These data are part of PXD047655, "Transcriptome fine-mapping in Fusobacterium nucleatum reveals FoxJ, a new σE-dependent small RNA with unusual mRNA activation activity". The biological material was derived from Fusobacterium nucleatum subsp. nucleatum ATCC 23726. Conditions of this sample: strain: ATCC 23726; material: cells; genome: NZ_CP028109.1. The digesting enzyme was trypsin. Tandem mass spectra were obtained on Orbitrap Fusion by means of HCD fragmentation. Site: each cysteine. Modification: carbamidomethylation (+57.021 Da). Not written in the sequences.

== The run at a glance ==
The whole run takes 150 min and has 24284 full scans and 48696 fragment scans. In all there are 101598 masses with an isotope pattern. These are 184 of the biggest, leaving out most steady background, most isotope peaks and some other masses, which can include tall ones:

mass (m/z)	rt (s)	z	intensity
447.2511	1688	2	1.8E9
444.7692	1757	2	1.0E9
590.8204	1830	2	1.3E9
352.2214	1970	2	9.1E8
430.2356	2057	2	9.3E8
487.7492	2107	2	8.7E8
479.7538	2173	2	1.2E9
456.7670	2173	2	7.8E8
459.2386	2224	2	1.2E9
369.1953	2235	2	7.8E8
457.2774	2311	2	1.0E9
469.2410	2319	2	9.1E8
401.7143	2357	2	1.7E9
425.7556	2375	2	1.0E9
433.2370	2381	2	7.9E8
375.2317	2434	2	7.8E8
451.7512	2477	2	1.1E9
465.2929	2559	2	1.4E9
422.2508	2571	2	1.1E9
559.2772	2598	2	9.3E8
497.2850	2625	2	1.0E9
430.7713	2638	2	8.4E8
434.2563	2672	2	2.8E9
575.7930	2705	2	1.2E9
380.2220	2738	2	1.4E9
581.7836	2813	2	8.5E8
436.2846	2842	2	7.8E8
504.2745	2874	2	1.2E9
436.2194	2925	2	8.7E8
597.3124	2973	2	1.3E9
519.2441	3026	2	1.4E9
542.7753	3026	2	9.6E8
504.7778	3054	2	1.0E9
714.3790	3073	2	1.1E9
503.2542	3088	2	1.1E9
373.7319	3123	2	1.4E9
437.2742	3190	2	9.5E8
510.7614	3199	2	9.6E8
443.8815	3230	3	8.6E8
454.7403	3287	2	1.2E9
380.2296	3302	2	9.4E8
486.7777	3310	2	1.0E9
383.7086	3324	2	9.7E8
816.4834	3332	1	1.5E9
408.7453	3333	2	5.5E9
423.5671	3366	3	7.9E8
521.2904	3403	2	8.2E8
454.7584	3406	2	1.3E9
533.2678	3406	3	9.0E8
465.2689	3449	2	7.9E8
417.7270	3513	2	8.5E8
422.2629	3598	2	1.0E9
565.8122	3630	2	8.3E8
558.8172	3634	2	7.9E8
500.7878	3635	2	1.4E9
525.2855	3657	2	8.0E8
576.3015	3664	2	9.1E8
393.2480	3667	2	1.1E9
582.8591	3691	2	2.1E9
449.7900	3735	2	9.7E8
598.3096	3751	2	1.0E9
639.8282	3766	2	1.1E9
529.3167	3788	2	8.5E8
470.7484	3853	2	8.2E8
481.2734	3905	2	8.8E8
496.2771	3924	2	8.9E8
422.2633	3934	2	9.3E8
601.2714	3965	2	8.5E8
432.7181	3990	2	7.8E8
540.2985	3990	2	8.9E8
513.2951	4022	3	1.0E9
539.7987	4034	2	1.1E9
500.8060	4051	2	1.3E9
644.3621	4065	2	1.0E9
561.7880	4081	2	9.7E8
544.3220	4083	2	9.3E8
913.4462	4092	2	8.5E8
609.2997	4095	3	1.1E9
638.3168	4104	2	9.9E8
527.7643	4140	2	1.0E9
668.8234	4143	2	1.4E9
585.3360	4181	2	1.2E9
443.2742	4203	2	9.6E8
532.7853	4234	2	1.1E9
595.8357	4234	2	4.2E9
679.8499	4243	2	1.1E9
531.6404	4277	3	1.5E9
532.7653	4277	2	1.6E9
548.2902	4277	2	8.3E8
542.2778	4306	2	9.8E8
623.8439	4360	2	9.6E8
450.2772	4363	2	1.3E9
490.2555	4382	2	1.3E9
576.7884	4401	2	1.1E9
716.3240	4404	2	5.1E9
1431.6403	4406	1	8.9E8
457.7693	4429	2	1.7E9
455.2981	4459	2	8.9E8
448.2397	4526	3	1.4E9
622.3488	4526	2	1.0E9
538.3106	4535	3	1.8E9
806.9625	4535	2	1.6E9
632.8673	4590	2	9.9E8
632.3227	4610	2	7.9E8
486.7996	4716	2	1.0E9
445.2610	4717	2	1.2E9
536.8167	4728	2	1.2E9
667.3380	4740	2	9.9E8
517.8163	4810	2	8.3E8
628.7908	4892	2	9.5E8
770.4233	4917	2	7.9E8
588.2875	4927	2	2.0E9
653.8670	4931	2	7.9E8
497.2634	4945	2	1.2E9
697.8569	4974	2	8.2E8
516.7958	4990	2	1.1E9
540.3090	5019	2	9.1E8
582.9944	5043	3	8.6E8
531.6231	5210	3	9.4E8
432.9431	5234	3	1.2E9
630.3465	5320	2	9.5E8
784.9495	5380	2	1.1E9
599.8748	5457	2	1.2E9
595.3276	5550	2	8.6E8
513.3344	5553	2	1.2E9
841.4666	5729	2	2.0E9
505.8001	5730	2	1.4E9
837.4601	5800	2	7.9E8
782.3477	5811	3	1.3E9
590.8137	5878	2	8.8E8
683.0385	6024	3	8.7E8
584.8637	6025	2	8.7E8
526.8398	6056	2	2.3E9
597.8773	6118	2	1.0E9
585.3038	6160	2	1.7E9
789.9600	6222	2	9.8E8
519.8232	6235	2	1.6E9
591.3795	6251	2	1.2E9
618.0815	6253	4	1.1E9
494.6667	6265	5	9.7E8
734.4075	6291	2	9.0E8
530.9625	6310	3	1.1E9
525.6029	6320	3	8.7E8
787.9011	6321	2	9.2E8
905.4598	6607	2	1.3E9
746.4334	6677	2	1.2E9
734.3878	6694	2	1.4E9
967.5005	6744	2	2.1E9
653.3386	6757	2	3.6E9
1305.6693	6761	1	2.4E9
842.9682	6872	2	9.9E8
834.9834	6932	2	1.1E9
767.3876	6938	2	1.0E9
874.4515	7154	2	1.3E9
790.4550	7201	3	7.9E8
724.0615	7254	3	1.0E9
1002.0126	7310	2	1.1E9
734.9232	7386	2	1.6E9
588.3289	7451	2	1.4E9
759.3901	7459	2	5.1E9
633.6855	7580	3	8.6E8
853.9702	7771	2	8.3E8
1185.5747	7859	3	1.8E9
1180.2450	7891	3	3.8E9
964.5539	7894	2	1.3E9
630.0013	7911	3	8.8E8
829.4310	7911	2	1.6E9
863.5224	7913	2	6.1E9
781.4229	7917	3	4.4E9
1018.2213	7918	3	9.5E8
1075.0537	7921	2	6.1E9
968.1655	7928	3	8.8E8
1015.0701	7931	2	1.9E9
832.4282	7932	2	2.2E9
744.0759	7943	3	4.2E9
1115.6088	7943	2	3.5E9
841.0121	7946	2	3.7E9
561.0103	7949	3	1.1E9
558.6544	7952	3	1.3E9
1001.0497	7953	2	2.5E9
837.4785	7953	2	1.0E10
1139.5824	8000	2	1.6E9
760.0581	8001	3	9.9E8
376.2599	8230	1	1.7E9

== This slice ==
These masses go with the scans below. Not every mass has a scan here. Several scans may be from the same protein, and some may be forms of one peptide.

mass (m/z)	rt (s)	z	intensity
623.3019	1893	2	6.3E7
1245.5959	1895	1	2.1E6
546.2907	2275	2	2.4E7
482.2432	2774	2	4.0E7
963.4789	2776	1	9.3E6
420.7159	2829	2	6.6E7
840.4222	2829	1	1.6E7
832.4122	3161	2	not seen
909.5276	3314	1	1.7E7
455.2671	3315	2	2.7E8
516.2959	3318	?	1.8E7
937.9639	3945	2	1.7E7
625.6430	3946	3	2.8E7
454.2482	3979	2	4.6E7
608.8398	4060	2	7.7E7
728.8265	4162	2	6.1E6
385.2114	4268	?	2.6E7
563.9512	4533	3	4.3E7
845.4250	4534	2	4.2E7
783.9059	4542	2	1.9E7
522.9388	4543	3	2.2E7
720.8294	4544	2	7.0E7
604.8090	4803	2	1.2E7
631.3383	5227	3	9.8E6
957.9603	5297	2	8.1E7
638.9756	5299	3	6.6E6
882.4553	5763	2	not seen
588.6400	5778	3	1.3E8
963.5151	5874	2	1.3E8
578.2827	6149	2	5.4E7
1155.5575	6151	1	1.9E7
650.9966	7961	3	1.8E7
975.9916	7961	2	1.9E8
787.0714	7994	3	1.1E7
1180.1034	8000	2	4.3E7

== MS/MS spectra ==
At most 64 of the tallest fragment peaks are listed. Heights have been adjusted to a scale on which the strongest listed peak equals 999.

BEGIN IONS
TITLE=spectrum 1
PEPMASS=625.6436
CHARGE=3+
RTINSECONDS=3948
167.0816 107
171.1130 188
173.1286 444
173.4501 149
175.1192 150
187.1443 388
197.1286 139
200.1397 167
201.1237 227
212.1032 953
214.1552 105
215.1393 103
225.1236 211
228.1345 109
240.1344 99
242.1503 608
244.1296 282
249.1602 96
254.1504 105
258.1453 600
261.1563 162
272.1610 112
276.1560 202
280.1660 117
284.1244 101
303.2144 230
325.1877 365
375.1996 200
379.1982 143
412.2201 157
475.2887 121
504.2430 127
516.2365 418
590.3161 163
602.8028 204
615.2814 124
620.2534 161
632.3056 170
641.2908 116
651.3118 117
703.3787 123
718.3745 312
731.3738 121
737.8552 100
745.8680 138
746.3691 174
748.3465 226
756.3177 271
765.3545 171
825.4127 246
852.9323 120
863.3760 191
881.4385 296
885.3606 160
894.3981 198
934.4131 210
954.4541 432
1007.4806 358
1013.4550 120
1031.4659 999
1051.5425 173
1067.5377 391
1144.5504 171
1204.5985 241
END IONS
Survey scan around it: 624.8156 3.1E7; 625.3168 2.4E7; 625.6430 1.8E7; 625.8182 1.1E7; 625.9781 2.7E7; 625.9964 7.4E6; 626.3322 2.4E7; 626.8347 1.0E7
Interpretation: PNIYSGVLPADKNDDEK (high, 99%)
Protein: Elongation factor G (fusA, D5REM4)
Peak labels:
  212.10 b(2)+
  244.13 int. SGV
  258.15 y(2)-H2O+
  276.16 y(2)+
  284.12 int. PAD
  325.19 b(3)+
  412.22 int. PADK
  516.24 y(9)++
  615.28 b(6)-NH3+
  620.25 y(5)+
  632.31 b(6)+
  641.29 int. PADKND
  703.38 a(7)+
  731.37 b(7)+
  748.35 y(6)+
  863.38 y(7)+
  934.41 y(8)+
  1013.46 y(9)-H2O+
  1031.47 y(9)+
  1144.55 y(10)+

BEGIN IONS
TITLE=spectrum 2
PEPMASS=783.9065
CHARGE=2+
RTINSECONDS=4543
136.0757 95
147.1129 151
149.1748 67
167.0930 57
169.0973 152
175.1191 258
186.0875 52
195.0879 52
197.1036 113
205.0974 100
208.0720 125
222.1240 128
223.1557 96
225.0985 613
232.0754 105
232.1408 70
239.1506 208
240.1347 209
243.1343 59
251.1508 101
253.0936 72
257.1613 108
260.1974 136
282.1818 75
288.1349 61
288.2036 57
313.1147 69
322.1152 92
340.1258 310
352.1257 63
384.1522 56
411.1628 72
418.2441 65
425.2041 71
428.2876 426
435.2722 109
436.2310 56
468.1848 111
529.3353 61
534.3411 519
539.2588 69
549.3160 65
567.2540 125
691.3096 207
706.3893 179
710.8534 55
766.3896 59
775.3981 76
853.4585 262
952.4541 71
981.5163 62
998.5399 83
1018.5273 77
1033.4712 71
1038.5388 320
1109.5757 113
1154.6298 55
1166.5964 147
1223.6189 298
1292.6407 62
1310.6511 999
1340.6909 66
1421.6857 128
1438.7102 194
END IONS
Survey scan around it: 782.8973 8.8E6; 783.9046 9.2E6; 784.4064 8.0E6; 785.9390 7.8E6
Interpretation: KQSGGAGQFGDVFIR (high, 99%)
Protein: Elongation factor G (fusA, D5REM4)
Peak labels:
  175.12 y(1)+
  186.09 int. GQ
  205.10 int. FG
  239.15 b(2)-H2O+
  240.13 b(2)-NH3+
  257.16 b(2)+
  288.20 y(2)+
  418.24 y(3)-NH3+
  435.27 y(3)+
  534.34 y(4)+
  706.39 y(6)+
  710.85 y(14)-H2O++
  775.40 precursor-NH3++
  853.46 y(7)+
  981.52 y(8)+
  1033.47 b(11)+
  1038.54 y(9)+
  1109.58 y(10)+
  1166.60 y(11)+
  1223.62 y(12)+
  1292.64 y(13)-H2O+
  1310.65 y(13)+
  1421.69 y(14)-NH3+
  1438.71 y(14)+

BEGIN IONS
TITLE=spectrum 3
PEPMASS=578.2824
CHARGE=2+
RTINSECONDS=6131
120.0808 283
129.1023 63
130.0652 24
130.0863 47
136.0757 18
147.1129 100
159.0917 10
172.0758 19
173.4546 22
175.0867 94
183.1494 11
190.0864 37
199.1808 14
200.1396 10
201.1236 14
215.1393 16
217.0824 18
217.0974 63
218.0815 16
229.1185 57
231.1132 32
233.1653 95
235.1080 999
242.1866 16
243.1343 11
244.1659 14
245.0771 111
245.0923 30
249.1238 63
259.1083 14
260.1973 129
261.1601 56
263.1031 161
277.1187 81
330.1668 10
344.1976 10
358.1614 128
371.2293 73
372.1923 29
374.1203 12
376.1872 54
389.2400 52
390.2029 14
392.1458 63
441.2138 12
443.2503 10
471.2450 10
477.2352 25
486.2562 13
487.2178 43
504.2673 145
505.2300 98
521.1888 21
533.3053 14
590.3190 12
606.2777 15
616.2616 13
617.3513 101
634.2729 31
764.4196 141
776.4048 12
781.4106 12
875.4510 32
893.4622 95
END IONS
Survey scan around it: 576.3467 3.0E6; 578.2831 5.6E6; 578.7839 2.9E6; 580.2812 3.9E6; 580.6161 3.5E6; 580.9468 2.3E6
Interpretation: DFEFIDEIK (high, 99%)
Protein: Elongation factor G (fusA, D5REM4)
Peak labels:
  120.08 F immonium
  129.10 y(1)-H2O+
  130.09 y(1)-NH3+
  147.11 y(1)+
  201.12 int. ID-CO
  215.14 int. EI-CO
  217.08 int. DE-CO
  229.12 int. ID
  233.17 int. FI-CO
  235.11 a(2)+
  242.19 y(2)-H2O+
  243.13 int. EI
  245.08 int. DE
  245.09 b(2)-H2O+
  249.12 int. FE-CO
  259.11 int. FE-H2O
  260.20 y(2)+
  261.16 int. FI
  263.10 b(2)+
  277.12 int. FE
  358.16 int. IDE
  371.23 y(3)-H2O+
  372.19 int. EFI-H2O
  376.19 int. FID
  389.24 y(3)+
  390.20 int. EFI
  392.15 b(3)+
  471.25 int. IDEI
  486.26 y(4)-H2O+
  504.27 y(4)+
  505.23 int. EFID
  617.35 y(5)+
  764.42 y(6)+
  875.45 y(7)-H2O+
  893.46 y(7)+

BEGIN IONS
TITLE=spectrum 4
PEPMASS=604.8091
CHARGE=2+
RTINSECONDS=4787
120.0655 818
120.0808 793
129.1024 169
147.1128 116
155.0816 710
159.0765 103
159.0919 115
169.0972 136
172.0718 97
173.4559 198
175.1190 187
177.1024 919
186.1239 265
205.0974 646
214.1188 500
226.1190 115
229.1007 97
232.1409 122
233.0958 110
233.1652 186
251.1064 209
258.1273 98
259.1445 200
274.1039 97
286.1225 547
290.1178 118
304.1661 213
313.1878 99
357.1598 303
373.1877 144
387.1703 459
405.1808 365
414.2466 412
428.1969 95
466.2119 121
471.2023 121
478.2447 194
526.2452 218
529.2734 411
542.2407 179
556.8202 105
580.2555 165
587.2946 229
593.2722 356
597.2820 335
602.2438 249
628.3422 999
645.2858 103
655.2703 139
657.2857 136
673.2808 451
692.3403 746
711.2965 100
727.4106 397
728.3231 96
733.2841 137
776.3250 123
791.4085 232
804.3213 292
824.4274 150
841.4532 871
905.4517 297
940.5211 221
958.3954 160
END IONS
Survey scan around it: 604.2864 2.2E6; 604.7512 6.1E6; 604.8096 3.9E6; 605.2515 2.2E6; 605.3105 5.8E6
Interpretation: GFVNVVDM[+15.9949]VGR (high, 99%)
Protein: Elongation factor G (fusA, D5REM4)
Peak labels:
  120.08 F immonium
  175.12 y(1)+
  177.10 a(2)+
  205.10 b(2)+
  232.14 y(2)+
  304.17 b(3)+
  313.19 int. VNV
  414.25 y(4)-CH4SO+
  478.24 y(4)+
  529.27 y(5)-CH4SO+
  593.27 y(5)+
  628.34 y(6)-CH4SO+
  692.34 y(6)+
  727.41 y(7)-CH4SO+
  791.41 y(7)+
  841.45 y(8)-CH4SO+
  905.45 y(8)+
  940.52 y(9)-CH4SO+

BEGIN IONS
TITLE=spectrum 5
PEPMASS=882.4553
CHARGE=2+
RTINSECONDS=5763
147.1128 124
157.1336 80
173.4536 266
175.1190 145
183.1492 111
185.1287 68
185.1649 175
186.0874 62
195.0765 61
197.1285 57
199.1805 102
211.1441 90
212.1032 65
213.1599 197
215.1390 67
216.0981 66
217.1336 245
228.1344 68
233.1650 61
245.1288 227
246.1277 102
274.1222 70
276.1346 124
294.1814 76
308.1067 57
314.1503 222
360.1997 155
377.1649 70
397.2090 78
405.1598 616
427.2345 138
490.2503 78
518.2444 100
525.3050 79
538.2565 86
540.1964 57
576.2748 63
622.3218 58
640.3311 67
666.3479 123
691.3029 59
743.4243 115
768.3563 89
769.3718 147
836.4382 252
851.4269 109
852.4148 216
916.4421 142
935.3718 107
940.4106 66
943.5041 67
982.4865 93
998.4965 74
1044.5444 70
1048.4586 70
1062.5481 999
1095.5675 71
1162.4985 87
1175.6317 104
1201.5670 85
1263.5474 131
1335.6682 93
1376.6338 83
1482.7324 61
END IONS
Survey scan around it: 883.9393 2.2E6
Interpretation: IAPFCIPIGEKDEFK (high, 99%)
Protein: Elongation factor G (fusA, D5REM4)
Peak labels:
  147.11 y(1)+
  157.13 a(2)+
  185.13 b(2)+
  294.18 y(2)+
  397.21 int. PIGE
  405.16 int. PFC
  518.24 int. PFCI
  525.31 int. PIGEK
  538.26 y(4)+
  640.33 int. PIGEKD
  666.35 y(5)+
  852.41 y(7)+
  1044.54 y(9)-H2O+
  1062.55 y(9)+
  1175.63 y(10)+
  1335.67 y(11)+
  1482.73 y(12)+

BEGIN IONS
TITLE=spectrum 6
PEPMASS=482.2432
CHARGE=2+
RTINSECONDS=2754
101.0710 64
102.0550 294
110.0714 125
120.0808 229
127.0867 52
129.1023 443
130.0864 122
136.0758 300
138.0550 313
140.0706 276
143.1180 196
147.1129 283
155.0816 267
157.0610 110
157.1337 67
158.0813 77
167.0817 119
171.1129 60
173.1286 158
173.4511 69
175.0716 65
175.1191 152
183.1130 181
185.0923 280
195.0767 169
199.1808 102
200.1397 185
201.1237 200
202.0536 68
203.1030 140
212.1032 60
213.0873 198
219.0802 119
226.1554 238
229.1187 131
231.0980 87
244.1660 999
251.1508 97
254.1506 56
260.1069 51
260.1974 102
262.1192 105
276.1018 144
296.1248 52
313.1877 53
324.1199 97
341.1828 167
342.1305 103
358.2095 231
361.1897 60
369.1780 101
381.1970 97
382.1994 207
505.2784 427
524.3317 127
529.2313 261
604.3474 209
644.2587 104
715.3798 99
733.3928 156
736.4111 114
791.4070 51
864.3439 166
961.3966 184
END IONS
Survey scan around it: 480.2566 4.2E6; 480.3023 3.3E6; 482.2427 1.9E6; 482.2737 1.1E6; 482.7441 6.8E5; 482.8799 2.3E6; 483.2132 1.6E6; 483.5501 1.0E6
Interpretation: ETEVFNPK (high, 99%)
Protein: Elongation factor G (fusA, D5REM4)
Peak labels:
  102.06 a(1)+
  120.08 F immonium
  129.10 y(1)-H2O+
  130.09 y(1)-NH3+
  147.11 y(1)+
  203.10 a(2)+
  213.09 b(2)-H2O+
  226.16 y(2)-H2O+
  231.10 b(2)+
  244.17 y(2)+
  341.18 y(3)-NH3+
  342.13 b(3)-H2O+
  358.21 y(3)+
  361.19 int. VFN
  505.28 y(4)+
  604.35 y(5)+
  715.38 y(6)-H2O+
  733.39 y(6)+
Likely co-fragmented peptide: AM[+15.9949]GLPPGYDGHCR/3 at m/z 482.88, with y(1)+ 175.12, b(2)+ 219.08, b(3)+ 276.10, y(4)+ 529.23, y(5)+ 644.26, y(7)+ 864.34, y(8)+ 961.40

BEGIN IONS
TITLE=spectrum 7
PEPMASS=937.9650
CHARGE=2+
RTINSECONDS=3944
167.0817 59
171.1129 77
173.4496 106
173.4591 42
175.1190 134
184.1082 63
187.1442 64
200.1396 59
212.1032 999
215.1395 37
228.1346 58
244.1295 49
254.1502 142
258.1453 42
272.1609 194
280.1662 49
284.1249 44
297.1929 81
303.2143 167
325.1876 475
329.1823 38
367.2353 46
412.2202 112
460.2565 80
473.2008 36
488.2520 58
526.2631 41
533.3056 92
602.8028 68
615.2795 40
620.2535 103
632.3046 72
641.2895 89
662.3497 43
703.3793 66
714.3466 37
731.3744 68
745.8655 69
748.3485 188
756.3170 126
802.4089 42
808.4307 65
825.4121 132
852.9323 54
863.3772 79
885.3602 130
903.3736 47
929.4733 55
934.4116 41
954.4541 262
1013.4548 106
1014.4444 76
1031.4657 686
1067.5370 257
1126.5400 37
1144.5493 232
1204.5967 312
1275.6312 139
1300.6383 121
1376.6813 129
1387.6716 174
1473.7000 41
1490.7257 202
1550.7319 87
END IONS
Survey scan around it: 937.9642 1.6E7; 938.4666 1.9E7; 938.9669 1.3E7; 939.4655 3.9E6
The same neutral mass as scan 1, at another charge and at about the same time. The peaks in common include that scan's b(6)+, b(7)+, y(5)+, y(6)+, y(7)+, y(8)+, y(9)+ and y(10)+.
Interpretation: PNIYSGVLPADKNDDEK (high, 99%)
Protein: Elongation factor G (fusA, D5REM4)
Peak labels:
  184.11 a(2)+
  200.14 int. NI-CO
  212.10 b(2)+
  228.13 int. NI
  244.13 int. DK
  258.15 y(2)-H2O+
  284.12 int. PAD
  297.19 a(3)+
  325.19 b(3)+
  367.24 int. GVLP
  412.22 int. PADK
  460.26 a(4)+
  473.20 int. DKND
  488.25 b(4)+
  526.26 int. PADKN
  615.28 b(6)-NH3+
  620.25 y(5)+
  632.30 b(6)+
  641.29 int. PADKND
  703.38 a(7)+
  714.35 b(7)-NH3+
  731.37 b(7)+
  748.35 y(6)+
  863.38 y(7)+
  934.41 y(8)+
  1013.45 y(9)-H2O+
  1014.44 y(9)-NH3+
  1031.47 y(9)+
  1126.54 y(10)-H2O+
  1144.55 y(10)+
  1300.64 y(12)+
  1387.67 y(13)+
  1550.73 y(14)+

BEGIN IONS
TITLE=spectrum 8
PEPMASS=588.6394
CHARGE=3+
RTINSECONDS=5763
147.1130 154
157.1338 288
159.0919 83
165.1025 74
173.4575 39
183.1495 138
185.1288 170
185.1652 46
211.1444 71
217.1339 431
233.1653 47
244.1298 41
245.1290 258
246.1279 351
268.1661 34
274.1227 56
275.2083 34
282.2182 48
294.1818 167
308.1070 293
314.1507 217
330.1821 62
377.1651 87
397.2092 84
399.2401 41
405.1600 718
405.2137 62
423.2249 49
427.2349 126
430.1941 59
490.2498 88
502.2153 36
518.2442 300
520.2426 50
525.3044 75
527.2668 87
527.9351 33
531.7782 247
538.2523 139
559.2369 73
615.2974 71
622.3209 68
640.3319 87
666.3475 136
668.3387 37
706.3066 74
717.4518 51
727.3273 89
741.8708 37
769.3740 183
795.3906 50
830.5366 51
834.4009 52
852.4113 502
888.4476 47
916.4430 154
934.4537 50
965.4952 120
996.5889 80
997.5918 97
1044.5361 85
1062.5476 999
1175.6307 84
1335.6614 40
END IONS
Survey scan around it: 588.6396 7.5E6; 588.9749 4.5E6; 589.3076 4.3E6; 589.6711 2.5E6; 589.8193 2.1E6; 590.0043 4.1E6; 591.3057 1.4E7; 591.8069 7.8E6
The same neutral mass as scan 5, at another charge and at about the same time. The peaks in common include scan 5's y(1)+, y(2)+, y(4)+, y(5)+, y(7)+, y(9)+, y(10)+ and y(11)+.
Interpretation: IAPFCIPIGEKDEFK (high, 99%)
Protein: Elongation factor G (fusA, D5REM4)
Peak labels:
  147.11 y(1)+
  157.13 a(2)+
  185.13 b(2)+
  268.17 int. PIG
  294.18 y(2)+
  397.21 int. PIGE
  405.16 int. PFC
  405.21 y(3)-H2O+
  423.22 y(3)+
  430.19 int. GEKD
  502.22 int. EKDE
  518.24 int. PFCI
  520.24 y(4)-H2O+
  525.30 int. PIGEK
  527.27 y(13)+++
  531.78 y(9)++
  538.25 y(4)+
  615.30 int. PFCIP
  640.33 int. PIGEKD
  666.35 y(5)+
  668.34 y(11)++
  741.87 y(12)++
  795.39 y(6)+
  834.40 y(7)-H2O+
  852.41 y(7)+
  965.50 y(8)+
  1044.54 y(9)-H2O+
  1062.55 y(9)+
  1175.63 y(10)+
  1335.66 y(11)+

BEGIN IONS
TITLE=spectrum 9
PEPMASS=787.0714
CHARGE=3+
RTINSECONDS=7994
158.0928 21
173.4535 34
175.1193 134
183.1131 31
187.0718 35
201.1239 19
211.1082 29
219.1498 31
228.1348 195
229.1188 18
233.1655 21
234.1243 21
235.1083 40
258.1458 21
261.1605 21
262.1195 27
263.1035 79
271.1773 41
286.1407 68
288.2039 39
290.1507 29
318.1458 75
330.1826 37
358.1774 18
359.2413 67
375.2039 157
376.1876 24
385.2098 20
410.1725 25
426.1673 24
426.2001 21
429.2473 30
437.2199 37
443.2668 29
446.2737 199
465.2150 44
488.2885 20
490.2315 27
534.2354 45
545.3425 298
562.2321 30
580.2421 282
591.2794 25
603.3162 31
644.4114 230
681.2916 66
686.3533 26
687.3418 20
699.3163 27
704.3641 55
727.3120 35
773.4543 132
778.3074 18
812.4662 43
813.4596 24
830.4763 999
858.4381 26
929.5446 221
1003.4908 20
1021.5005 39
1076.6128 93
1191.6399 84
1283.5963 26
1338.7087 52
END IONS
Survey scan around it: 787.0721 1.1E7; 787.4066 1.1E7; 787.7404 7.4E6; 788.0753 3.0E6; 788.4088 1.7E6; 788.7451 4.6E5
Interpretation: LNFLDTPGYFDFVGEVVSALR (high, 99%)
Protein: Elongation factor G (fusA, D5REM4)
Peak labels:
  158.09 y(1)-NH3+
  175.12 y(1)+
  187.07 int. GE
  201.12 int. LD-CO
  211.11 b(2)-NH3+
  228.13 b(2)+
  229.12 int. LD
  233.17 int. FL-CO
  234.12 int. NF-CO
  235.11 int. FD-CO
  258.15 int. VSA
  261.16 int. FL
  262.12 int. NF
  263.10 int. FD
  271.18 y(2)-NH3+
  286.14 int. VGE
  288.20 y(2)+
  318.15 int. PGY
  358.18 b(3)-NH3+
  359.24 y(3)+
  375.20 b(3)+
  376.19 int. FLD
  385.21 int. VGEV
  410.17 int. FDF
  426.17 int. YFD
  429.25 y(4)-NH3+
  446.27 y(4)+
  465.22 int. PGYF
  488.29 b(4)+
  490.23 int. NFLD
  545.34 y(5)+
  580.24 int. PGYFD
  603.32 b(5)+
  644.41 y(6)+
  686.35 b(6)-H2O+
  687.34 b(6)-NH3+
  704.36 b(6)+
  727.31 int. PGYFDF
  773.45 y(7)+
  812.47 y(8)-H2O+
  830.48 y(8)+
  858.44 b(8)+
  929.54 y(9)+
  1003.49 b(9)-H2O+
  1021.50 b(9)+
  1076.61 y(10)+
  1191.64 y(11)+
  1283.60 b(11)+
  1338.71 y(12)+

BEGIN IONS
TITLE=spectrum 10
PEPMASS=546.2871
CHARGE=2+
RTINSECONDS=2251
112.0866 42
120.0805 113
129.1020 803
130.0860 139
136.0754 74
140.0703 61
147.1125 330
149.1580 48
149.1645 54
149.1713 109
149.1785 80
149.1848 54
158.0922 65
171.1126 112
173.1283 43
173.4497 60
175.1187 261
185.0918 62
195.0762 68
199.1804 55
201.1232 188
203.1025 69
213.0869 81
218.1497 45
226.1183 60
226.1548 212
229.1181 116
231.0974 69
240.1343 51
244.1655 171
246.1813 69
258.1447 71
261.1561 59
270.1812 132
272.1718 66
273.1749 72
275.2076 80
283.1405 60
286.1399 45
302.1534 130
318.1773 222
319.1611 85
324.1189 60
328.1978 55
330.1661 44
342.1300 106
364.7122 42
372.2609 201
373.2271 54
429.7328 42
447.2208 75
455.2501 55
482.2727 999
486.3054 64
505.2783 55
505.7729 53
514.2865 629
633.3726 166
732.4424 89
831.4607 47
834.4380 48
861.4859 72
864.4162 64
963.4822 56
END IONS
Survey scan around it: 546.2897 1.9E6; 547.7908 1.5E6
Interpretation: unidentified

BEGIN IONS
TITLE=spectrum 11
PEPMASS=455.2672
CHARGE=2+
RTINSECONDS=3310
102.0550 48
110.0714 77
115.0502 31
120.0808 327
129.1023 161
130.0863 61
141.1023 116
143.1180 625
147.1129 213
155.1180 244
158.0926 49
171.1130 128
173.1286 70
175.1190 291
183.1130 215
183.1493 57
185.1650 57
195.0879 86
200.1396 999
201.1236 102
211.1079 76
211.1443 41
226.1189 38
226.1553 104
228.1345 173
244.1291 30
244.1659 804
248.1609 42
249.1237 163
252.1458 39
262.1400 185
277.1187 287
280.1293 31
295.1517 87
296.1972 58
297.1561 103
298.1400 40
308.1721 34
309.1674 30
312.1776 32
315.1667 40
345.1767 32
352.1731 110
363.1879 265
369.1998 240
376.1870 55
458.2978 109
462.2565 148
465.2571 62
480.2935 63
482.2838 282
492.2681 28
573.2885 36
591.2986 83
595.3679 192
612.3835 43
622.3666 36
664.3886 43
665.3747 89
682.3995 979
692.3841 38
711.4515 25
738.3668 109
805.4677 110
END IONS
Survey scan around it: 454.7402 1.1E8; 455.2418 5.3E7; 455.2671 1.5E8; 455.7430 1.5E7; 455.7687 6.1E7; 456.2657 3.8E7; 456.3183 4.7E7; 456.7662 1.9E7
Interpretation: NISLLGHR (high, 99%)
Protein: Elongation factor G (fusA, D5REM4)
Peak labels:
  110.07 H immonium
  158.09 y(1)-NH3+
  173.13 int. IS-CO
  175.12 y(1)+
  183.11 int. IS-H2O
  195.09 int. GH
  200.14 a(2)+
  201.12 int. IS
  211.11 b(2)-NH3+
  228.13 b(2)+
  295.15 y(2)-NH3+
  297.16 b(3)-H2O+
  298.14 b(3)-NH3+
  308.17 int. LGH
  312.18 y(2)+
  315.17 b(3)+
  352.17 y(3)-NH3+
  369.20 y(3)+
  465.26 y(4)-NH3+
  482.28 y(4)+
  595.37 y(5)+
  664.39 y(6)-H2O+
  665.37 y(6)-NH3+
  682.40 y(6)+
Likely co-fragmented peptide: AVFEVTDK/2 at m/z 454.74, with y(1)+ 147.11, b(2)+ 171.11, y(2)+ 262.14, y(3)+ 363.19, y(4)+ 462.26, y(5)+ 591.30, y(6)+ 738.37

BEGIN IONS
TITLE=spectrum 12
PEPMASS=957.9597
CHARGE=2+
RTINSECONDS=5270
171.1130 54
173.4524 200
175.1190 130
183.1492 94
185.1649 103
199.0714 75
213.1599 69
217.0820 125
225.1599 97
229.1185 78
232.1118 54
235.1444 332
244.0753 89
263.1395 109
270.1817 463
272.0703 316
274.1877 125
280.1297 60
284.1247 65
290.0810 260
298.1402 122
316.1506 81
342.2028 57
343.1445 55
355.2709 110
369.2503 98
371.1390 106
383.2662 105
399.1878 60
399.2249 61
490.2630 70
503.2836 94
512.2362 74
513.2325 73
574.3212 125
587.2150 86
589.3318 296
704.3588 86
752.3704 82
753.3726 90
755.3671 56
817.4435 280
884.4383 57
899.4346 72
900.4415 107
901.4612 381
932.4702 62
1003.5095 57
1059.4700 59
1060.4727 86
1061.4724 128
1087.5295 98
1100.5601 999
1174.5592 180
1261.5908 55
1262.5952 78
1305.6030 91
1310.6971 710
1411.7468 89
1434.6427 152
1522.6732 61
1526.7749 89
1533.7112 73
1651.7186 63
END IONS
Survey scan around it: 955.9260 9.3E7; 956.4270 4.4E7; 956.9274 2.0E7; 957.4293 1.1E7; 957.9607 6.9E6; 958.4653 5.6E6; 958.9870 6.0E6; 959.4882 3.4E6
Interpretation: ECVDTPIPADIDVSEVR (high, 99%)
Protein: Elongation factor G (fusA, D5REM4)
Peak labels:
  175.12 y(1)+
  199.07 int. DT-H2O
  217.08 int. DT
  229.12 int. DI
  272.07 b(2)-H2O+
  274.19 y(2)+
  284.12 int. PAD
  290.08 b(2)+
  298.14 int. VDT-H2O
  316.15 int. VDT
  371.14 b(3)-H2O+
  490.26 y(4)+
  512.24 int. PADID
  587.22 b(5)-H2O+
  589.33 y(5)+
  704.36 y(6)+
  817.44 y(7)+
  884.44 y(16)-H2O++
  932.47 y(8)+
  1003.51 y(9)+
  1100.56 y(10)+
  1310.70 y(12)+
  1411.75 y(13)+
  1526.77 y(14)+
Likely co-fragmented peptide: LGVIVEMSGEPTEANLEK/2 at m/z 958.49, with b(2)+ 171.11, b(3)+ 270.18, b(4)+ 383.27, y(4)+ 503.28, y(5)+ 574.32, y(8)+ 901.46, y(10)+ 1087.53, y(11)+ 1174.56, y(12)+ 1305.60, y(13)+ 1434.64, y(14)+ 1533.71

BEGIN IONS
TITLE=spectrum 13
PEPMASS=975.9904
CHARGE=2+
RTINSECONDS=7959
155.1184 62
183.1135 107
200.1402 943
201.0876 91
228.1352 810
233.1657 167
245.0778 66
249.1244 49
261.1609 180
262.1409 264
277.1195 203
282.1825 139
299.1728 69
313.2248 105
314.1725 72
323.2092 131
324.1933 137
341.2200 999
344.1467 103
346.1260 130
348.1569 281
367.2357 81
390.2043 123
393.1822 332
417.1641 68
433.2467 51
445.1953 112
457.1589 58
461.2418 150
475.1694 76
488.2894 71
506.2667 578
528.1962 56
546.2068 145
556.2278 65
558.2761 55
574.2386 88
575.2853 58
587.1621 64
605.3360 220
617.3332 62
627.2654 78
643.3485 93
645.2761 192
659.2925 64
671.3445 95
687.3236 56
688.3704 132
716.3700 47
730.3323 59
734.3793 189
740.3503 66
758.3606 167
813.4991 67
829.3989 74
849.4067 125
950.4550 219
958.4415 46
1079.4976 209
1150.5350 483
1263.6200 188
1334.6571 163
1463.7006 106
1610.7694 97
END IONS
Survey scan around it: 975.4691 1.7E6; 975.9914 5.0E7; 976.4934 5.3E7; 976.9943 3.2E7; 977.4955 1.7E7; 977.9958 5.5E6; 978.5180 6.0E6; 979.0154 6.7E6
Interpretation: NLLFEAIAETDEVLMDK (high, 99%)
Protein: Elongation factor G (fusA, D5REM4)
Peak labels:
  200.14 a(2)+
  201.09 int. EA
  228.14 b(2)+
  233.17 int. LF-CO
  245.08 int. DE
  249.12 int. FE-CO
  261.16 int. LF
  262.14 y(2)+
  277.12 int. FE
  313.22 a(3)+
  314.17 int. EAI
  323.21 b(3)-H2O+
  324.19 b(3)-NH3+
  341.22 b(3)+
  344.15 int. DEV
  346.13 int. ETD
  348.16 int. FEA
  390.20 int. LFE
  393.18 y(3)+
  417.16 int. AETD
  445.20 int. TDEV
  461.24 int. LFEA
  475.17 int. ETDE
  488.29 b(4)+
  506.27 y(4)+
  605.34 y(5)+
  617.33 b(5)+
  671.34 b(6)-NH3+
  688.37 b(6)+
  716.37 y(6)-H2O+
  734.38 y(6)+
  849.41 y(7)+
  950.46 y(8)+
  1079.50 y(9)+
  1150.54 y(10)+
  1263.62 y(11)+
  1334.66 y(12)+
  1463.70 y(13)+
  1610.77 y(14)+

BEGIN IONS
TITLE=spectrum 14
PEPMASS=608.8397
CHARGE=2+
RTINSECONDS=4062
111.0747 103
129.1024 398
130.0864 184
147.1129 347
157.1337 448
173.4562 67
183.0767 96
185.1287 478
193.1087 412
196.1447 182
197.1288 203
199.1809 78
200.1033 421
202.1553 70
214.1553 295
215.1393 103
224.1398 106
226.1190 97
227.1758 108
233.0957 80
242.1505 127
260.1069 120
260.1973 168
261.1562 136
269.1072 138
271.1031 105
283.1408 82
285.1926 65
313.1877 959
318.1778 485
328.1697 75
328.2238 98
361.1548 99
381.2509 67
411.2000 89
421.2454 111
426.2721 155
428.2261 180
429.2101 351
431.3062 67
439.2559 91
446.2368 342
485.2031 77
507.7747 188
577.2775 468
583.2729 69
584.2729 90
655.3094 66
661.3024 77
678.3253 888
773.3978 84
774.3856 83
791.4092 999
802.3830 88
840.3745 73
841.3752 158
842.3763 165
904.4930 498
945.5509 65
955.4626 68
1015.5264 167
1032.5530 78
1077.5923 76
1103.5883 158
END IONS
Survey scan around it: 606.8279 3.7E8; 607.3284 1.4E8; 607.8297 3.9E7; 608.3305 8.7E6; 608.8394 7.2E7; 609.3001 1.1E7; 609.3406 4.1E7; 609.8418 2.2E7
Interpretation: IAQIITMQGNK (low, 50%); or IAQILTMQGNK (low, 50%)
The I/L forms fit the peaks equally well.
Protein: Elongation factor G (fusA, D5REM4)
Peak labels for the leading candidate:
  129.10 y(1)-H2O+
  130.09 y(1)-NH3+
  147.11 y(1)+
  157.13 a(2)+
  185.13 b(2)+
  197.13 int. IT-H2O
  199.18 int. II-CO
  200.10 int. AQ
  214.16 int. QI-CO
  215.14 int. IT
  227.18 int. II
  233.10 int. TM
  242.15 int. QI
  260.11 int. MQ
  261.16 y(2)+
  285.19 a(3)+
  313.19 b(3)+
  318.18 y(3)+
  328.22 int. IIT
  361.15 int. TMQ
  426.27 b(4)+
  428.23 y(4)-H2O+
  429.21 y(4)-NH3+
  446.24 y(4)+
  507.77 y(9)-H2O++
  577.28 y(5)+
  661.30 y(6)-NH3+
  678.33 y(6)+
  773.40 y(7)-H2O+
  774.39 y(7)-NH3+
  791.41 y(7)+
  904.49 y(8)+
  1015.53 y(9)-NH3+
  1032.55 y(9)+
  1103.59 y(10)+

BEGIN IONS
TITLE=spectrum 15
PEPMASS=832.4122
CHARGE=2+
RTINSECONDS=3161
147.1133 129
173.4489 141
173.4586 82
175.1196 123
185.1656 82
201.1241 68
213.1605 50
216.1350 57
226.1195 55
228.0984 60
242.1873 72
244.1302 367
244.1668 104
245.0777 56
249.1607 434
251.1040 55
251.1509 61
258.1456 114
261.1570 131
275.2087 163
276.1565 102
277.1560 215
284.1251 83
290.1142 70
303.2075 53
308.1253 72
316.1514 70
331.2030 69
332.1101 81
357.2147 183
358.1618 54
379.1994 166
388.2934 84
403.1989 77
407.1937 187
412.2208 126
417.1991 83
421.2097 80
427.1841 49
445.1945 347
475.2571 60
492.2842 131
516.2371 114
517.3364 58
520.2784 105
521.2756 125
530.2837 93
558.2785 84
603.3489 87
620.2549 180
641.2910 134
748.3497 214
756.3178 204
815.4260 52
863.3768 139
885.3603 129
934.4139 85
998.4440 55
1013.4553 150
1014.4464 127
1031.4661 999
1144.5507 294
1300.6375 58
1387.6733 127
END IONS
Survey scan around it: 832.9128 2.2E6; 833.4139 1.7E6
Relative to scan 1, this peptide measures about 211.10 Da lighter. Recurring here: scan 1's y(2)+, y(5)+, y(6)+, y(7)+, y(8)+, y(9)+, y(9)++ and y(10)+. Moved by the same mass: scan 1's b(6)+ to 421.21 (b(4)+ here), b(7)+ to 520.28 (b(5)+ here).
Interpretation: IYSGVLPADKNDDEK (high, 99%)
Protein: Elongation factor G (fusA, D5REM4)
Peak labels:
  147.11 y(1)+
  185.17 int. VL-CO
  213.16 int. VL
  216.14 int. DK-CO
  244.13 int. DK
  245.08 int. DE
  249.16 a(2)+
  251.10 int. YS
  258.15 y(2)-H2O+
  276.16 y(2)+
  277.16 b(2)+
  284.13 int. PAD
  290.11 int. YSG-H2O
  308.13 int. YSG
  357.21 int. SGVL
  403.20 b(4)-H2O+
  407.19 int. YSGV
  412.22 int. PADK
  421.21 b(4)+
  492.28 a(5)+
  516.24 y(9)++
  520.28 b(5)+
  620.25 y(5)+
  641.29 int. PADKND
  748.35 y(6)+
  863.38 y(7)+
  934.41 y(8)+
  1013.46 y(9)-H2O+
  1014.45 y(9)-NH3+
  1031.47 y(9)+
  1144.55 y(10)+
  1300.64 y(12)+
  1387.67 y(13)+

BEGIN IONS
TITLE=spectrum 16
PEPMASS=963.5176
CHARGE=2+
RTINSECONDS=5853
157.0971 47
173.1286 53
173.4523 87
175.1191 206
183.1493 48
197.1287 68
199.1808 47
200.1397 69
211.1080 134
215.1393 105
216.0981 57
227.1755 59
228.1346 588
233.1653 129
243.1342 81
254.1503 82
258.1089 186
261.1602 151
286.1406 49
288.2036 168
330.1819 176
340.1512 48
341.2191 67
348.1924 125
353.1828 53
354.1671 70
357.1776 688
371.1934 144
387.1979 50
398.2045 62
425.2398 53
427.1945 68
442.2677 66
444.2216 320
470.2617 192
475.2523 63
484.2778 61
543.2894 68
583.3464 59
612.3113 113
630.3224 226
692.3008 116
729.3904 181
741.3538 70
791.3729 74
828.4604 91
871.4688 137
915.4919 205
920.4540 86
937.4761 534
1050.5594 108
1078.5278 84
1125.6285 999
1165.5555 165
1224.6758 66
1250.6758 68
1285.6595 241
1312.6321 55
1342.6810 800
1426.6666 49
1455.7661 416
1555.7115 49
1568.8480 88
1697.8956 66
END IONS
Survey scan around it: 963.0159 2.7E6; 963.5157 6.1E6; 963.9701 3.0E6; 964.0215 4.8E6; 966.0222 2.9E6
Interpretation: IFSINTSLIPVEHNDVK (fairly high, 95%)
Protein: Elongation factor G (fusA, D5REM4)
Peak labels:
  233.17 a(2)+
  261.16 b(2)+
  330.18 b(3)-H2O+
  348.19 b(3)+
  475.25 y(4)+
  612.31 y(5)+
  741.35 y(6)+
  920.45 y(8)-NH3+
  937.48 y(8)+
  1050.56 y(9)+
  1250.68 y(11)+
Likely co-fragmented peptide: VQEILGCPISVVSVGPDR/2 at m/z 963.01, with y(1)+ 175.12, b(2)+ 228.13, b(3)+ 357.18, y(3)+ 387.20, y(4)+ 444.22, b(4)+ 470.26, y(5)+ 543.29, b(5)+ 583.35, y(6)+ 630.32, y(7)+ 729.39, y(8)+ 828.46, y(9)+ 915.49, y(11)+ 1125.63, y(12)+ 1285.66, y(13)+ 1342.68, y(14)+ 1455.77, y(15)+ 1568.85, y(16)+ 1697.90

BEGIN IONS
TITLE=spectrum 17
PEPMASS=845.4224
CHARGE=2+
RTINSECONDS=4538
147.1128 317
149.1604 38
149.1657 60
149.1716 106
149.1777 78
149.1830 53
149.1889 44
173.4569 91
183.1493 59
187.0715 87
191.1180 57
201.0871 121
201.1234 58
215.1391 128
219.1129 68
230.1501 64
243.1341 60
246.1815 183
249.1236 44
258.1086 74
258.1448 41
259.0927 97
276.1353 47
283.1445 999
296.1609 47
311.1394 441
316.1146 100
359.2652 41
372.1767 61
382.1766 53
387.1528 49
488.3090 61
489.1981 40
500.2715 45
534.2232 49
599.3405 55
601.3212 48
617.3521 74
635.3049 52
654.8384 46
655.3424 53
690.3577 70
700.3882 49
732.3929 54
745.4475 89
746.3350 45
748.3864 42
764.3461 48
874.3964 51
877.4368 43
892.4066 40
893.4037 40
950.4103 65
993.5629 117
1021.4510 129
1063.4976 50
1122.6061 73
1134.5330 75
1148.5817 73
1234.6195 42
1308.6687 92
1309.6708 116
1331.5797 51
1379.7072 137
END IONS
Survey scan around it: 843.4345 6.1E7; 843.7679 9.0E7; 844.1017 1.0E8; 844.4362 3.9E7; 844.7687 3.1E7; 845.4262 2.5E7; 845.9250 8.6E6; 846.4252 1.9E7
Interpretation: YFAGEEFTKEEIVK (high, 99%)
Protein: Elongation factor G (fusA, D5REM4)
Peak labels:
  147.11 y(1)+
  187.07 int. GE
  191.12 int. FA-CO
  215.14 int. EI-CO
  219.11 int. FA
  230.15 int. TK
  243.13 int. EI
  246.18 y(2)+
  249.12 int. FT
  258.11 int. AGE
  258.14 int. KE
  259.09 int. EE
  276.14 int. FAG
  283.14 a(2)+
  311.14 b(2)+
  316.11 int. GEE
  359.27 y(3)+
  372.18 int. EEI
  382.18 b(3)+
  387.15 int. AGEE
  488.31 y(4)+
  500.27 int. KEEI
  599.34 y(5)-H2O+
  617.35 y(5)+
  654.84 y(11)++
  655.34 y(11)++ iso1
  690.36 y(12)++
  745.45 y(6)+
  993.56 y(8)+
  1122.61 y(9)+
  1234.62 y(10)-NH3+
  1308.67 y(11)+
  1309.67 y(11)+ iso1
  1331.58 b(11)+
  1379.71 y(12)+

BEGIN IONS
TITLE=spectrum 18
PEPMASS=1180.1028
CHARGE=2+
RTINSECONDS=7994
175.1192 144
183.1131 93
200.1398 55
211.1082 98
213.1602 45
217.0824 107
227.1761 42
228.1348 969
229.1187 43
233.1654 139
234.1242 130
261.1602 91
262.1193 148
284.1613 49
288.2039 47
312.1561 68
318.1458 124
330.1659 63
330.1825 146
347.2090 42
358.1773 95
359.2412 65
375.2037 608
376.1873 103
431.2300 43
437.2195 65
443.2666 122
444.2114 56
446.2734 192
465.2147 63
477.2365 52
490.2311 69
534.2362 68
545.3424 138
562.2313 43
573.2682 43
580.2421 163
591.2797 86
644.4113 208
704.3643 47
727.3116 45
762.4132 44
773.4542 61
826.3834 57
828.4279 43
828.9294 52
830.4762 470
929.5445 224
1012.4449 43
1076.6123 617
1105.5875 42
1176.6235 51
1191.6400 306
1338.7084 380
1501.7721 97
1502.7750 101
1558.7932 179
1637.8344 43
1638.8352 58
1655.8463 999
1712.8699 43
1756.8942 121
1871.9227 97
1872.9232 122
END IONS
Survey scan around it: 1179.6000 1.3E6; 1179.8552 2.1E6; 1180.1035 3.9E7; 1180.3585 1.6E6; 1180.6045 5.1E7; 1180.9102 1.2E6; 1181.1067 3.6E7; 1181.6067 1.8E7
Same neutral mass as scan 9, at another charge and at about the same time. The peaks in common include that scan's y(5)+, y(6)+, y(7)+, y(8)+, y(9)+, y(10)+, y(11)+ and y(12)+.
Interpretation: LNFLDTPGYFDFVGEVVSALR (high, 99%)
Protein: Elongation factor G (fusA, D5REM4)
Peak labels:
  175.12 y(1)+
  200.14 a(2)+
  211.11 b(2)-NH3+
  217.08 int. DT
  228.13 b(2)+
  229.12 int. LD
  233.17 int. FL-CO
  234.12 int. NF-CO
  261.16 int. FL
  262.12 int. NF
  288.20 y(2)+
  312.16 int. LDT-H2O
  318.15 int. PGY
  330.17 int. LDT
  347.21 a(3)+
  358.18 b(3)-NH3+
  359.24 y(3)+
  375.20 b(3)+
  376.19 int. FLD
  446.27 y(4)+
  465.21 int. PGYF
  477.24 int. FLDT
  490.23 int. NFLD
  545.34 y(5)+
  580.24 int. PGYFD
  644.41 y(6)+
  704.36 b(6)+
  727.31 int. PGYFDF
  773.45 y(7)+
  828.43 y(15)++
  828.93 y(15)++ iso1
  830.48 y(8)+
  929.54 y(9)+
  1076.61 y(10)+
  1191.64 y(11)+
  1338.71 y(12)+
  1501.77 y(13)+
  1502.78 y(13)+ iso1
  1558.79 y(14)+
  1637.83 y(15)-H2O+
  1638.84 y(15)-NH3+
  1655.85 y(15)+
  1756.89 y(16)+
  1871.92 y(17)+
  1872.92 y(17)+ iso1

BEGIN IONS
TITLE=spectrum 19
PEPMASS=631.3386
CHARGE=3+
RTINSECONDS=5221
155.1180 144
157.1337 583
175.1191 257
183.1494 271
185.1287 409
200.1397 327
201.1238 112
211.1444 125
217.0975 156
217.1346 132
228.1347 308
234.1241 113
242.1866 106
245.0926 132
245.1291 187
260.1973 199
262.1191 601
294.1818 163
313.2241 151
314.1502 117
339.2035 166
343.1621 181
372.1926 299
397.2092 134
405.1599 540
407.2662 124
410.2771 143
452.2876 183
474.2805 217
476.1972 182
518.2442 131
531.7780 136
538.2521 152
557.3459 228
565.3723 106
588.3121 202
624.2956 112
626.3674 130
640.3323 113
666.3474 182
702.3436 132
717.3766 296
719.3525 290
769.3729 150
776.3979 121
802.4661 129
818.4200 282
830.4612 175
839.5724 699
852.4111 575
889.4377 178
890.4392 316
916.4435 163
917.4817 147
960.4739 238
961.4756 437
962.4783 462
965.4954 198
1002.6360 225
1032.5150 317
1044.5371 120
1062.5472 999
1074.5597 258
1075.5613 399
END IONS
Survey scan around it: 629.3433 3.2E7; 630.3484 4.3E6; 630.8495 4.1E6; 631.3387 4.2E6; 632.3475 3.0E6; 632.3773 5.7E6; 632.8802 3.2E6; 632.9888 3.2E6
Against scan 8, this peptide measures about 128.10 Da heavier. Shared peaks include that scan's y(2)+, y(4)+, y(5)+, y(7)+, y(8)+, y(9)+ and y(9)++. Moved by the same mass: that scan's b(2)+ to 313.22 (b(3)+ here).
Interpretation: KIAPFCIPIGEKDEFK (high, 99%)
Protein: Elongation factor G (fusA, D5REM4)
Peak labels:
  242.19 b(2)+
  294.18 y(2)+
  313.22 b(3)+
  397.21 int. PIGE
  405.16 int. PFC
  410.28 b(4)+
  476.20 int. APFC
  518.24 int. PFCI
  531.78 y(9)++
  538.25 y(4)+
  557.35 b(5)+
  640.33 int. PIGEKD
  666.35 y(5)+
  717.38 b(6)+
  802.47 a(7)+
  830.46 b(7)+
  852.41 y(7)+
  965.50 y(8)+
  1044.54 y(9)-H2O+
  1062.55 y(9)+

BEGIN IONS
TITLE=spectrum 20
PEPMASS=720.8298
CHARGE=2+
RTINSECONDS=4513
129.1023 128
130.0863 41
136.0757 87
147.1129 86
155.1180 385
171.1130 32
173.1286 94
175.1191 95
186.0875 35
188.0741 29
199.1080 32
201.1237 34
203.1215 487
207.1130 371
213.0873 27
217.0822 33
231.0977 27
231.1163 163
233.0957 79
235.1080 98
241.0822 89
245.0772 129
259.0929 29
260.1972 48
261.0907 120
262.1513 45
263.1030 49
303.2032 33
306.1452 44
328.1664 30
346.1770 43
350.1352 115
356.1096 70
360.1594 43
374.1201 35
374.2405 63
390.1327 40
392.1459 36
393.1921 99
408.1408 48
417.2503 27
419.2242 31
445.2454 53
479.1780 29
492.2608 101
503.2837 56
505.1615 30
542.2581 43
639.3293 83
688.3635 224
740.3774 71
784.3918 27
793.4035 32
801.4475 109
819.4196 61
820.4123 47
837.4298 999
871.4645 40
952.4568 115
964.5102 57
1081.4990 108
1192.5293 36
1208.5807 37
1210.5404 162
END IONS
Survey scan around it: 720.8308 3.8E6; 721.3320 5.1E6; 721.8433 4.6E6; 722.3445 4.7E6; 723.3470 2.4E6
Interpretation: VMEEDPTFVMSR (high, 99%)
Protein: Elongation factor G (fusA, D5REM4)
Peak labels:
  171.11 int. PT-CO
  175.12 y(1)+
  199.11 int. PT
  203.12 a(2)+
  213.09 int. DP
  217.08 int. ED-CO
  231.10 int. EE-CO
  231.12 b(2)+
  233.10 int. ME-CO
  241.08 int. EE-H2O
  245.08 int. ED
  259.09 int. EE
  261.09 int. ME
  262.15 y(2)+
  328.17 int. PTF-H2O
  346.18 int. PTF
  356.11 int. EED-H2O
  360.16 b(3)+
  374.12 int. EED
  390.13 int. MEE
  393.19 y(3)+
  445.25 int. PTFV
  492.26 y(4)+
  505.16 int. MEED
  639.33 y(5)+
  740.38 y(6)+
  819.42 y(7)-H2O+
  837.43 y(7)+
  952.46 y(8)+
  1081.50 y(9)+
  1192.53 y(10)-H2O+
  1210.54 y(10)+

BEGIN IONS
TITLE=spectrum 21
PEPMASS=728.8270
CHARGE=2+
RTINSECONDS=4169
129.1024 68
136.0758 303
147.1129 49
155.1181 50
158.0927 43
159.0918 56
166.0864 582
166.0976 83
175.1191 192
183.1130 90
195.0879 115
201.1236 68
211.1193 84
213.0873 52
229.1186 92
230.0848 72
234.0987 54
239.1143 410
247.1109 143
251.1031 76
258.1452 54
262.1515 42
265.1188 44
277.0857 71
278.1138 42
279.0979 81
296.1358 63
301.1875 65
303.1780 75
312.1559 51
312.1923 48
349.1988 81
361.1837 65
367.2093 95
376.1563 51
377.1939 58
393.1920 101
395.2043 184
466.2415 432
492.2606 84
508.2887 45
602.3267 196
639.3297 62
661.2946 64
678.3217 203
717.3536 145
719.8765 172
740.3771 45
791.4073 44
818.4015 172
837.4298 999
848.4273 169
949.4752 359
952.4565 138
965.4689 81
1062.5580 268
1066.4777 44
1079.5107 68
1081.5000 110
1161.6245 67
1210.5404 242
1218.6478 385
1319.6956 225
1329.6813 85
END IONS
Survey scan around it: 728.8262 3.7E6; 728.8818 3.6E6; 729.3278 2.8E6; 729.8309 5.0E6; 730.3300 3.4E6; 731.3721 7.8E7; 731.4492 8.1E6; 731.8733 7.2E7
Relative to scan 20, the neutral mass is about 15.99 Da heavier. Recurring here: that scan's y(3)+, y(4)+, y(5)+, y(6)+, y(7)+, y(8)+, y(9)+ and y(10)+. Shifted by that mass: that scan's b(2)+ to 247.11, b(3)+ to 376.16.
Interpretation: VM[+15.9949]EEDPTFVMSR (high, 99%)
Protein: Elongation factor G (fusA, D5REM4)
Peak labels:
  158.09 y(1)-NH3+
  175.12 y(1)+
  183.11 b(2)-CH4SO+
  247.11 b(2)+
  262.15 y(2)+
  312.16 b(3)-CH4SO+
  376.16 b(3)+
  393.19 y(3)+
  492.26 y(4)+
  639.33 y(5)+
  740.38 y(6)+
  837.43 y(7)+
  952.46 y(8)+
  1081.50 y(9)+
  1210.54 y(10)+

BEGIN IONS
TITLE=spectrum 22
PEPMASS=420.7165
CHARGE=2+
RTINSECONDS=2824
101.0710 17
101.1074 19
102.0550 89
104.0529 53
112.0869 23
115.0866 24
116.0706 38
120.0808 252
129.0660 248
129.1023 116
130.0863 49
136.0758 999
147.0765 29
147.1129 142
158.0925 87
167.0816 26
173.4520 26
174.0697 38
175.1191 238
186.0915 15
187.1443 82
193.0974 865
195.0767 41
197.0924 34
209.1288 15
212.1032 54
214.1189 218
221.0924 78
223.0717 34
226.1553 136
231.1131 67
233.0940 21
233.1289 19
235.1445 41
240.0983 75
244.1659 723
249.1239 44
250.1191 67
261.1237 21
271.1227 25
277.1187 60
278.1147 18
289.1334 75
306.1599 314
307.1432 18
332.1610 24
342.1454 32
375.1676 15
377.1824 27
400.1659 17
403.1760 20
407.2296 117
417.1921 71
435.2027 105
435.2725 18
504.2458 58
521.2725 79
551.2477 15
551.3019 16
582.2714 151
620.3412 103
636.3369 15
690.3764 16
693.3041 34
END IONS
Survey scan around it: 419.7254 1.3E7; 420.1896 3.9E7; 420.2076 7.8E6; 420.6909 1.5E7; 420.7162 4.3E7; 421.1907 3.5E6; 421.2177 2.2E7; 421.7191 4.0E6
Interpretation: GYVNYPK (high, 99%)
Protein: Elongation factor G (fusA, D5REM4)
Peak labels:
  101.11 K immonium
  129.10 y(1)-H2O+
  130.09 y(1)-NH3+
  136.08 Y immonium
  147.11 y(1)+
  193.10 a(2)+
  214.12 int. VN
  221.09 b(2)+
  226.16 y(2)-H2O+
  233.13 int. YP-CO
  244.17 y(2)+
  250.12 int. NY-CO
  261.12 int. YP
  278.11 int. NY
  375.17 int. NYP
  377.18 int. YVN
  407.23 y(3)+
  504.25 y(4)-NH3+
  521.27 y(4)+
  620.34 y(5)+

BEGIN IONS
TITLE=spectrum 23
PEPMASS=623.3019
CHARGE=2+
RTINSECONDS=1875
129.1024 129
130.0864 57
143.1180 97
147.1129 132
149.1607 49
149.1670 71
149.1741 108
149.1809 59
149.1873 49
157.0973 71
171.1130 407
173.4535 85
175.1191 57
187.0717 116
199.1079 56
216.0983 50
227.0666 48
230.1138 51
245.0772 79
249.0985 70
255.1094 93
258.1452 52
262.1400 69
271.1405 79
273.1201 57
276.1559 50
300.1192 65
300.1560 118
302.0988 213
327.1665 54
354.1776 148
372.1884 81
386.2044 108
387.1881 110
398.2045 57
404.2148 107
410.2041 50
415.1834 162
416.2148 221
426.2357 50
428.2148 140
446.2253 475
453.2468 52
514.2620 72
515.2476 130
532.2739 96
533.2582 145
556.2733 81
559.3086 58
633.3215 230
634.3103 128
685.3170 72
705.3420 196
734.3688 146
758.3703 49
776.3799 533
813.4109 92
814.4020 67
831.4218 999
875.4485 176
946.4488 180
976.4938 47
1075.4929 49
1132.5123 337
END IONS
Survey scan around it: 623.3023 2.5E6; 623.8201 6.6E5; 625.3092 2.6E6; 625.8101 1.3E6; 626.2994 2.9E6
Interpretation: IGEDPTTQQEK (high, 99%)
Protein: Elongation factor G (fusA, D5REM4)
Peak labels:
  129.10 y(1)-H2O+
  130.09 y(1)-NH3+
  143.12 a(2)+
  147.11 y(1)+
  171.11 b(2)+
  187.07 int. GE
  199.11 int. PT
  227.07 int. ED-H2O
  230.11 int. TQ
  245.08 int. ED
  258.15 y(2)-H2O+
  276.16 y(2)+
  300.16 b(3)+
  302.10 int. GED
  386.20 y(3)-H2O+
  387.19 y(3)-NH3+
  404.21 y(3)+
  415.18 b(4)+
  416.21 y(7)++
  428.21 int. PTTQ
  514.26 y(4)-H2O+
  515.25 y(4)-NH3+
  532.27 y(4)+
  556.27 int. PTTQQ
  633.32 y(5)+
  685.32 int. PTTQQE
  734.37 y(6)+
  813.41 y(7)-H2O+
  814.40 y(7)-NH3+
  831.42 y(7)+
  946.45 y(8)+
  1075.49 y(9)+
  1132.51 y(10)+

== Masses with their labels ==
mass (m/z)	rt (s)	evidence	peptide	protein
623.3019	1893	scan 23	IGEDPTTQQEK	fusA
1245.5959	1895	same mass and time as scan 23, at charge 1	IGEDPTTQQEK	fusA
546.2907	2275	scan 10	unknown	-
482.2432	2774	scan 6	ETEVFNPK	fusA
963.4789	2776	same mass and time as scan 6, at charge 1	ETEVFNPK	fusA
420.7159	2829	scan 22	GYVNYPK	fusA
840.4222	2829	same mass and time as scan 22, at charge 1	GYVNYPK	fusA
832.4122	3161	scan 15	IYSGVLPADKNDDEK	fusA
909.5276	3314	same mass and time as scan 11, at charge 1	NISLLGHR	fusA
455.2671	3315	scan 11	NISLLGHR	fusA
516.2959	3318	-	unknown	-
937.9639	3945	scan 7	PNIYSGVLPADKNDDEK	fusA
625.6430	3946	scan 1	PNIYSGVLPADKNDDEK	fusA
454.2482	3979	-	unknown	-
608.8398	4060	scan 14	IAQIITMQGNK (I or L uncertain)	fusA
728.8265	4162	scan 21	VM[+15.9949]EEDPTFVMSR	fusA
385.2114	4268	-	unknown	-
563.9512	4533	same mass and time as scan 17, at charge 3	YFAGEEFTKEEIVK	fusA
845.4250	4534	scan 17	YFAGEEFTKEEIVK	fusA
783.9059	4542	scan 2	KQSGGAGQFGDVFIR	fusA
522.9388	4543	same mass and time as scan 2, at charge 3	KQSGGAGQFGDVFIR	fusA
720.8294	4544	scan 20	VMEEDPTFVMSR	fusA
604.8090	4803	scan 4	GFVNVVDM[+15.9949]VGR	fusA
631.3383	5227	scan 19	KIAPFCIPIGEKDEFK	fusA
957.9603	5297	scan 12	ECVDTPIPADIDVSEVR	fusA
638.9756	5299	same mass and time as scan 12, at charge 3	ECVDTPIPADIDVSEVR	fusA
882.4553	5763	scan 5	IAPFCIPIGEKDEFK	fusA
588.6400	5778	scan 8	IAPFCIPIGEKDEFK	fusA
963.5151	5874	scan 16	IFSINTSLIPVEHNDVK	fusA
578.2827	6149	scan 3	DFEFIDEIK	fusA
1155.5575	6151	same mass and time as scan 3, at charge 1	DFEFIDEIK	fusA
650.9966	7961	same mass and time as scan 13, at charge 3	NLLFEAIAETDEVLMDK	fusA
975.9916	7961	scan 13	NLLFEAIAETDEVLMDK	fusA
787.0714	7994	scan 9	LNFLDTPGYFDFVGEVVSALR	fusA
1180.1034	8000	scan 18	LNFLDTPGYFDFVGEVVSALR	fusA

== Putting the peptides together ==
- Scans 1, 2, 3, 4, 5, 6, 7, 8, 9, 11, 12, 13, 14, 15, 16, 17, 18, 19, 20, 21, 22 and 23: 18 peptides of Elongation factor G (fusA, D5REM4). These scans cover residues 13-20, 61-98, 141-147, 159-185, 191-238, 286-296, 335-342, 349-359, 403-419, 427-438, 495-509 and 516-524 of its 690 residues.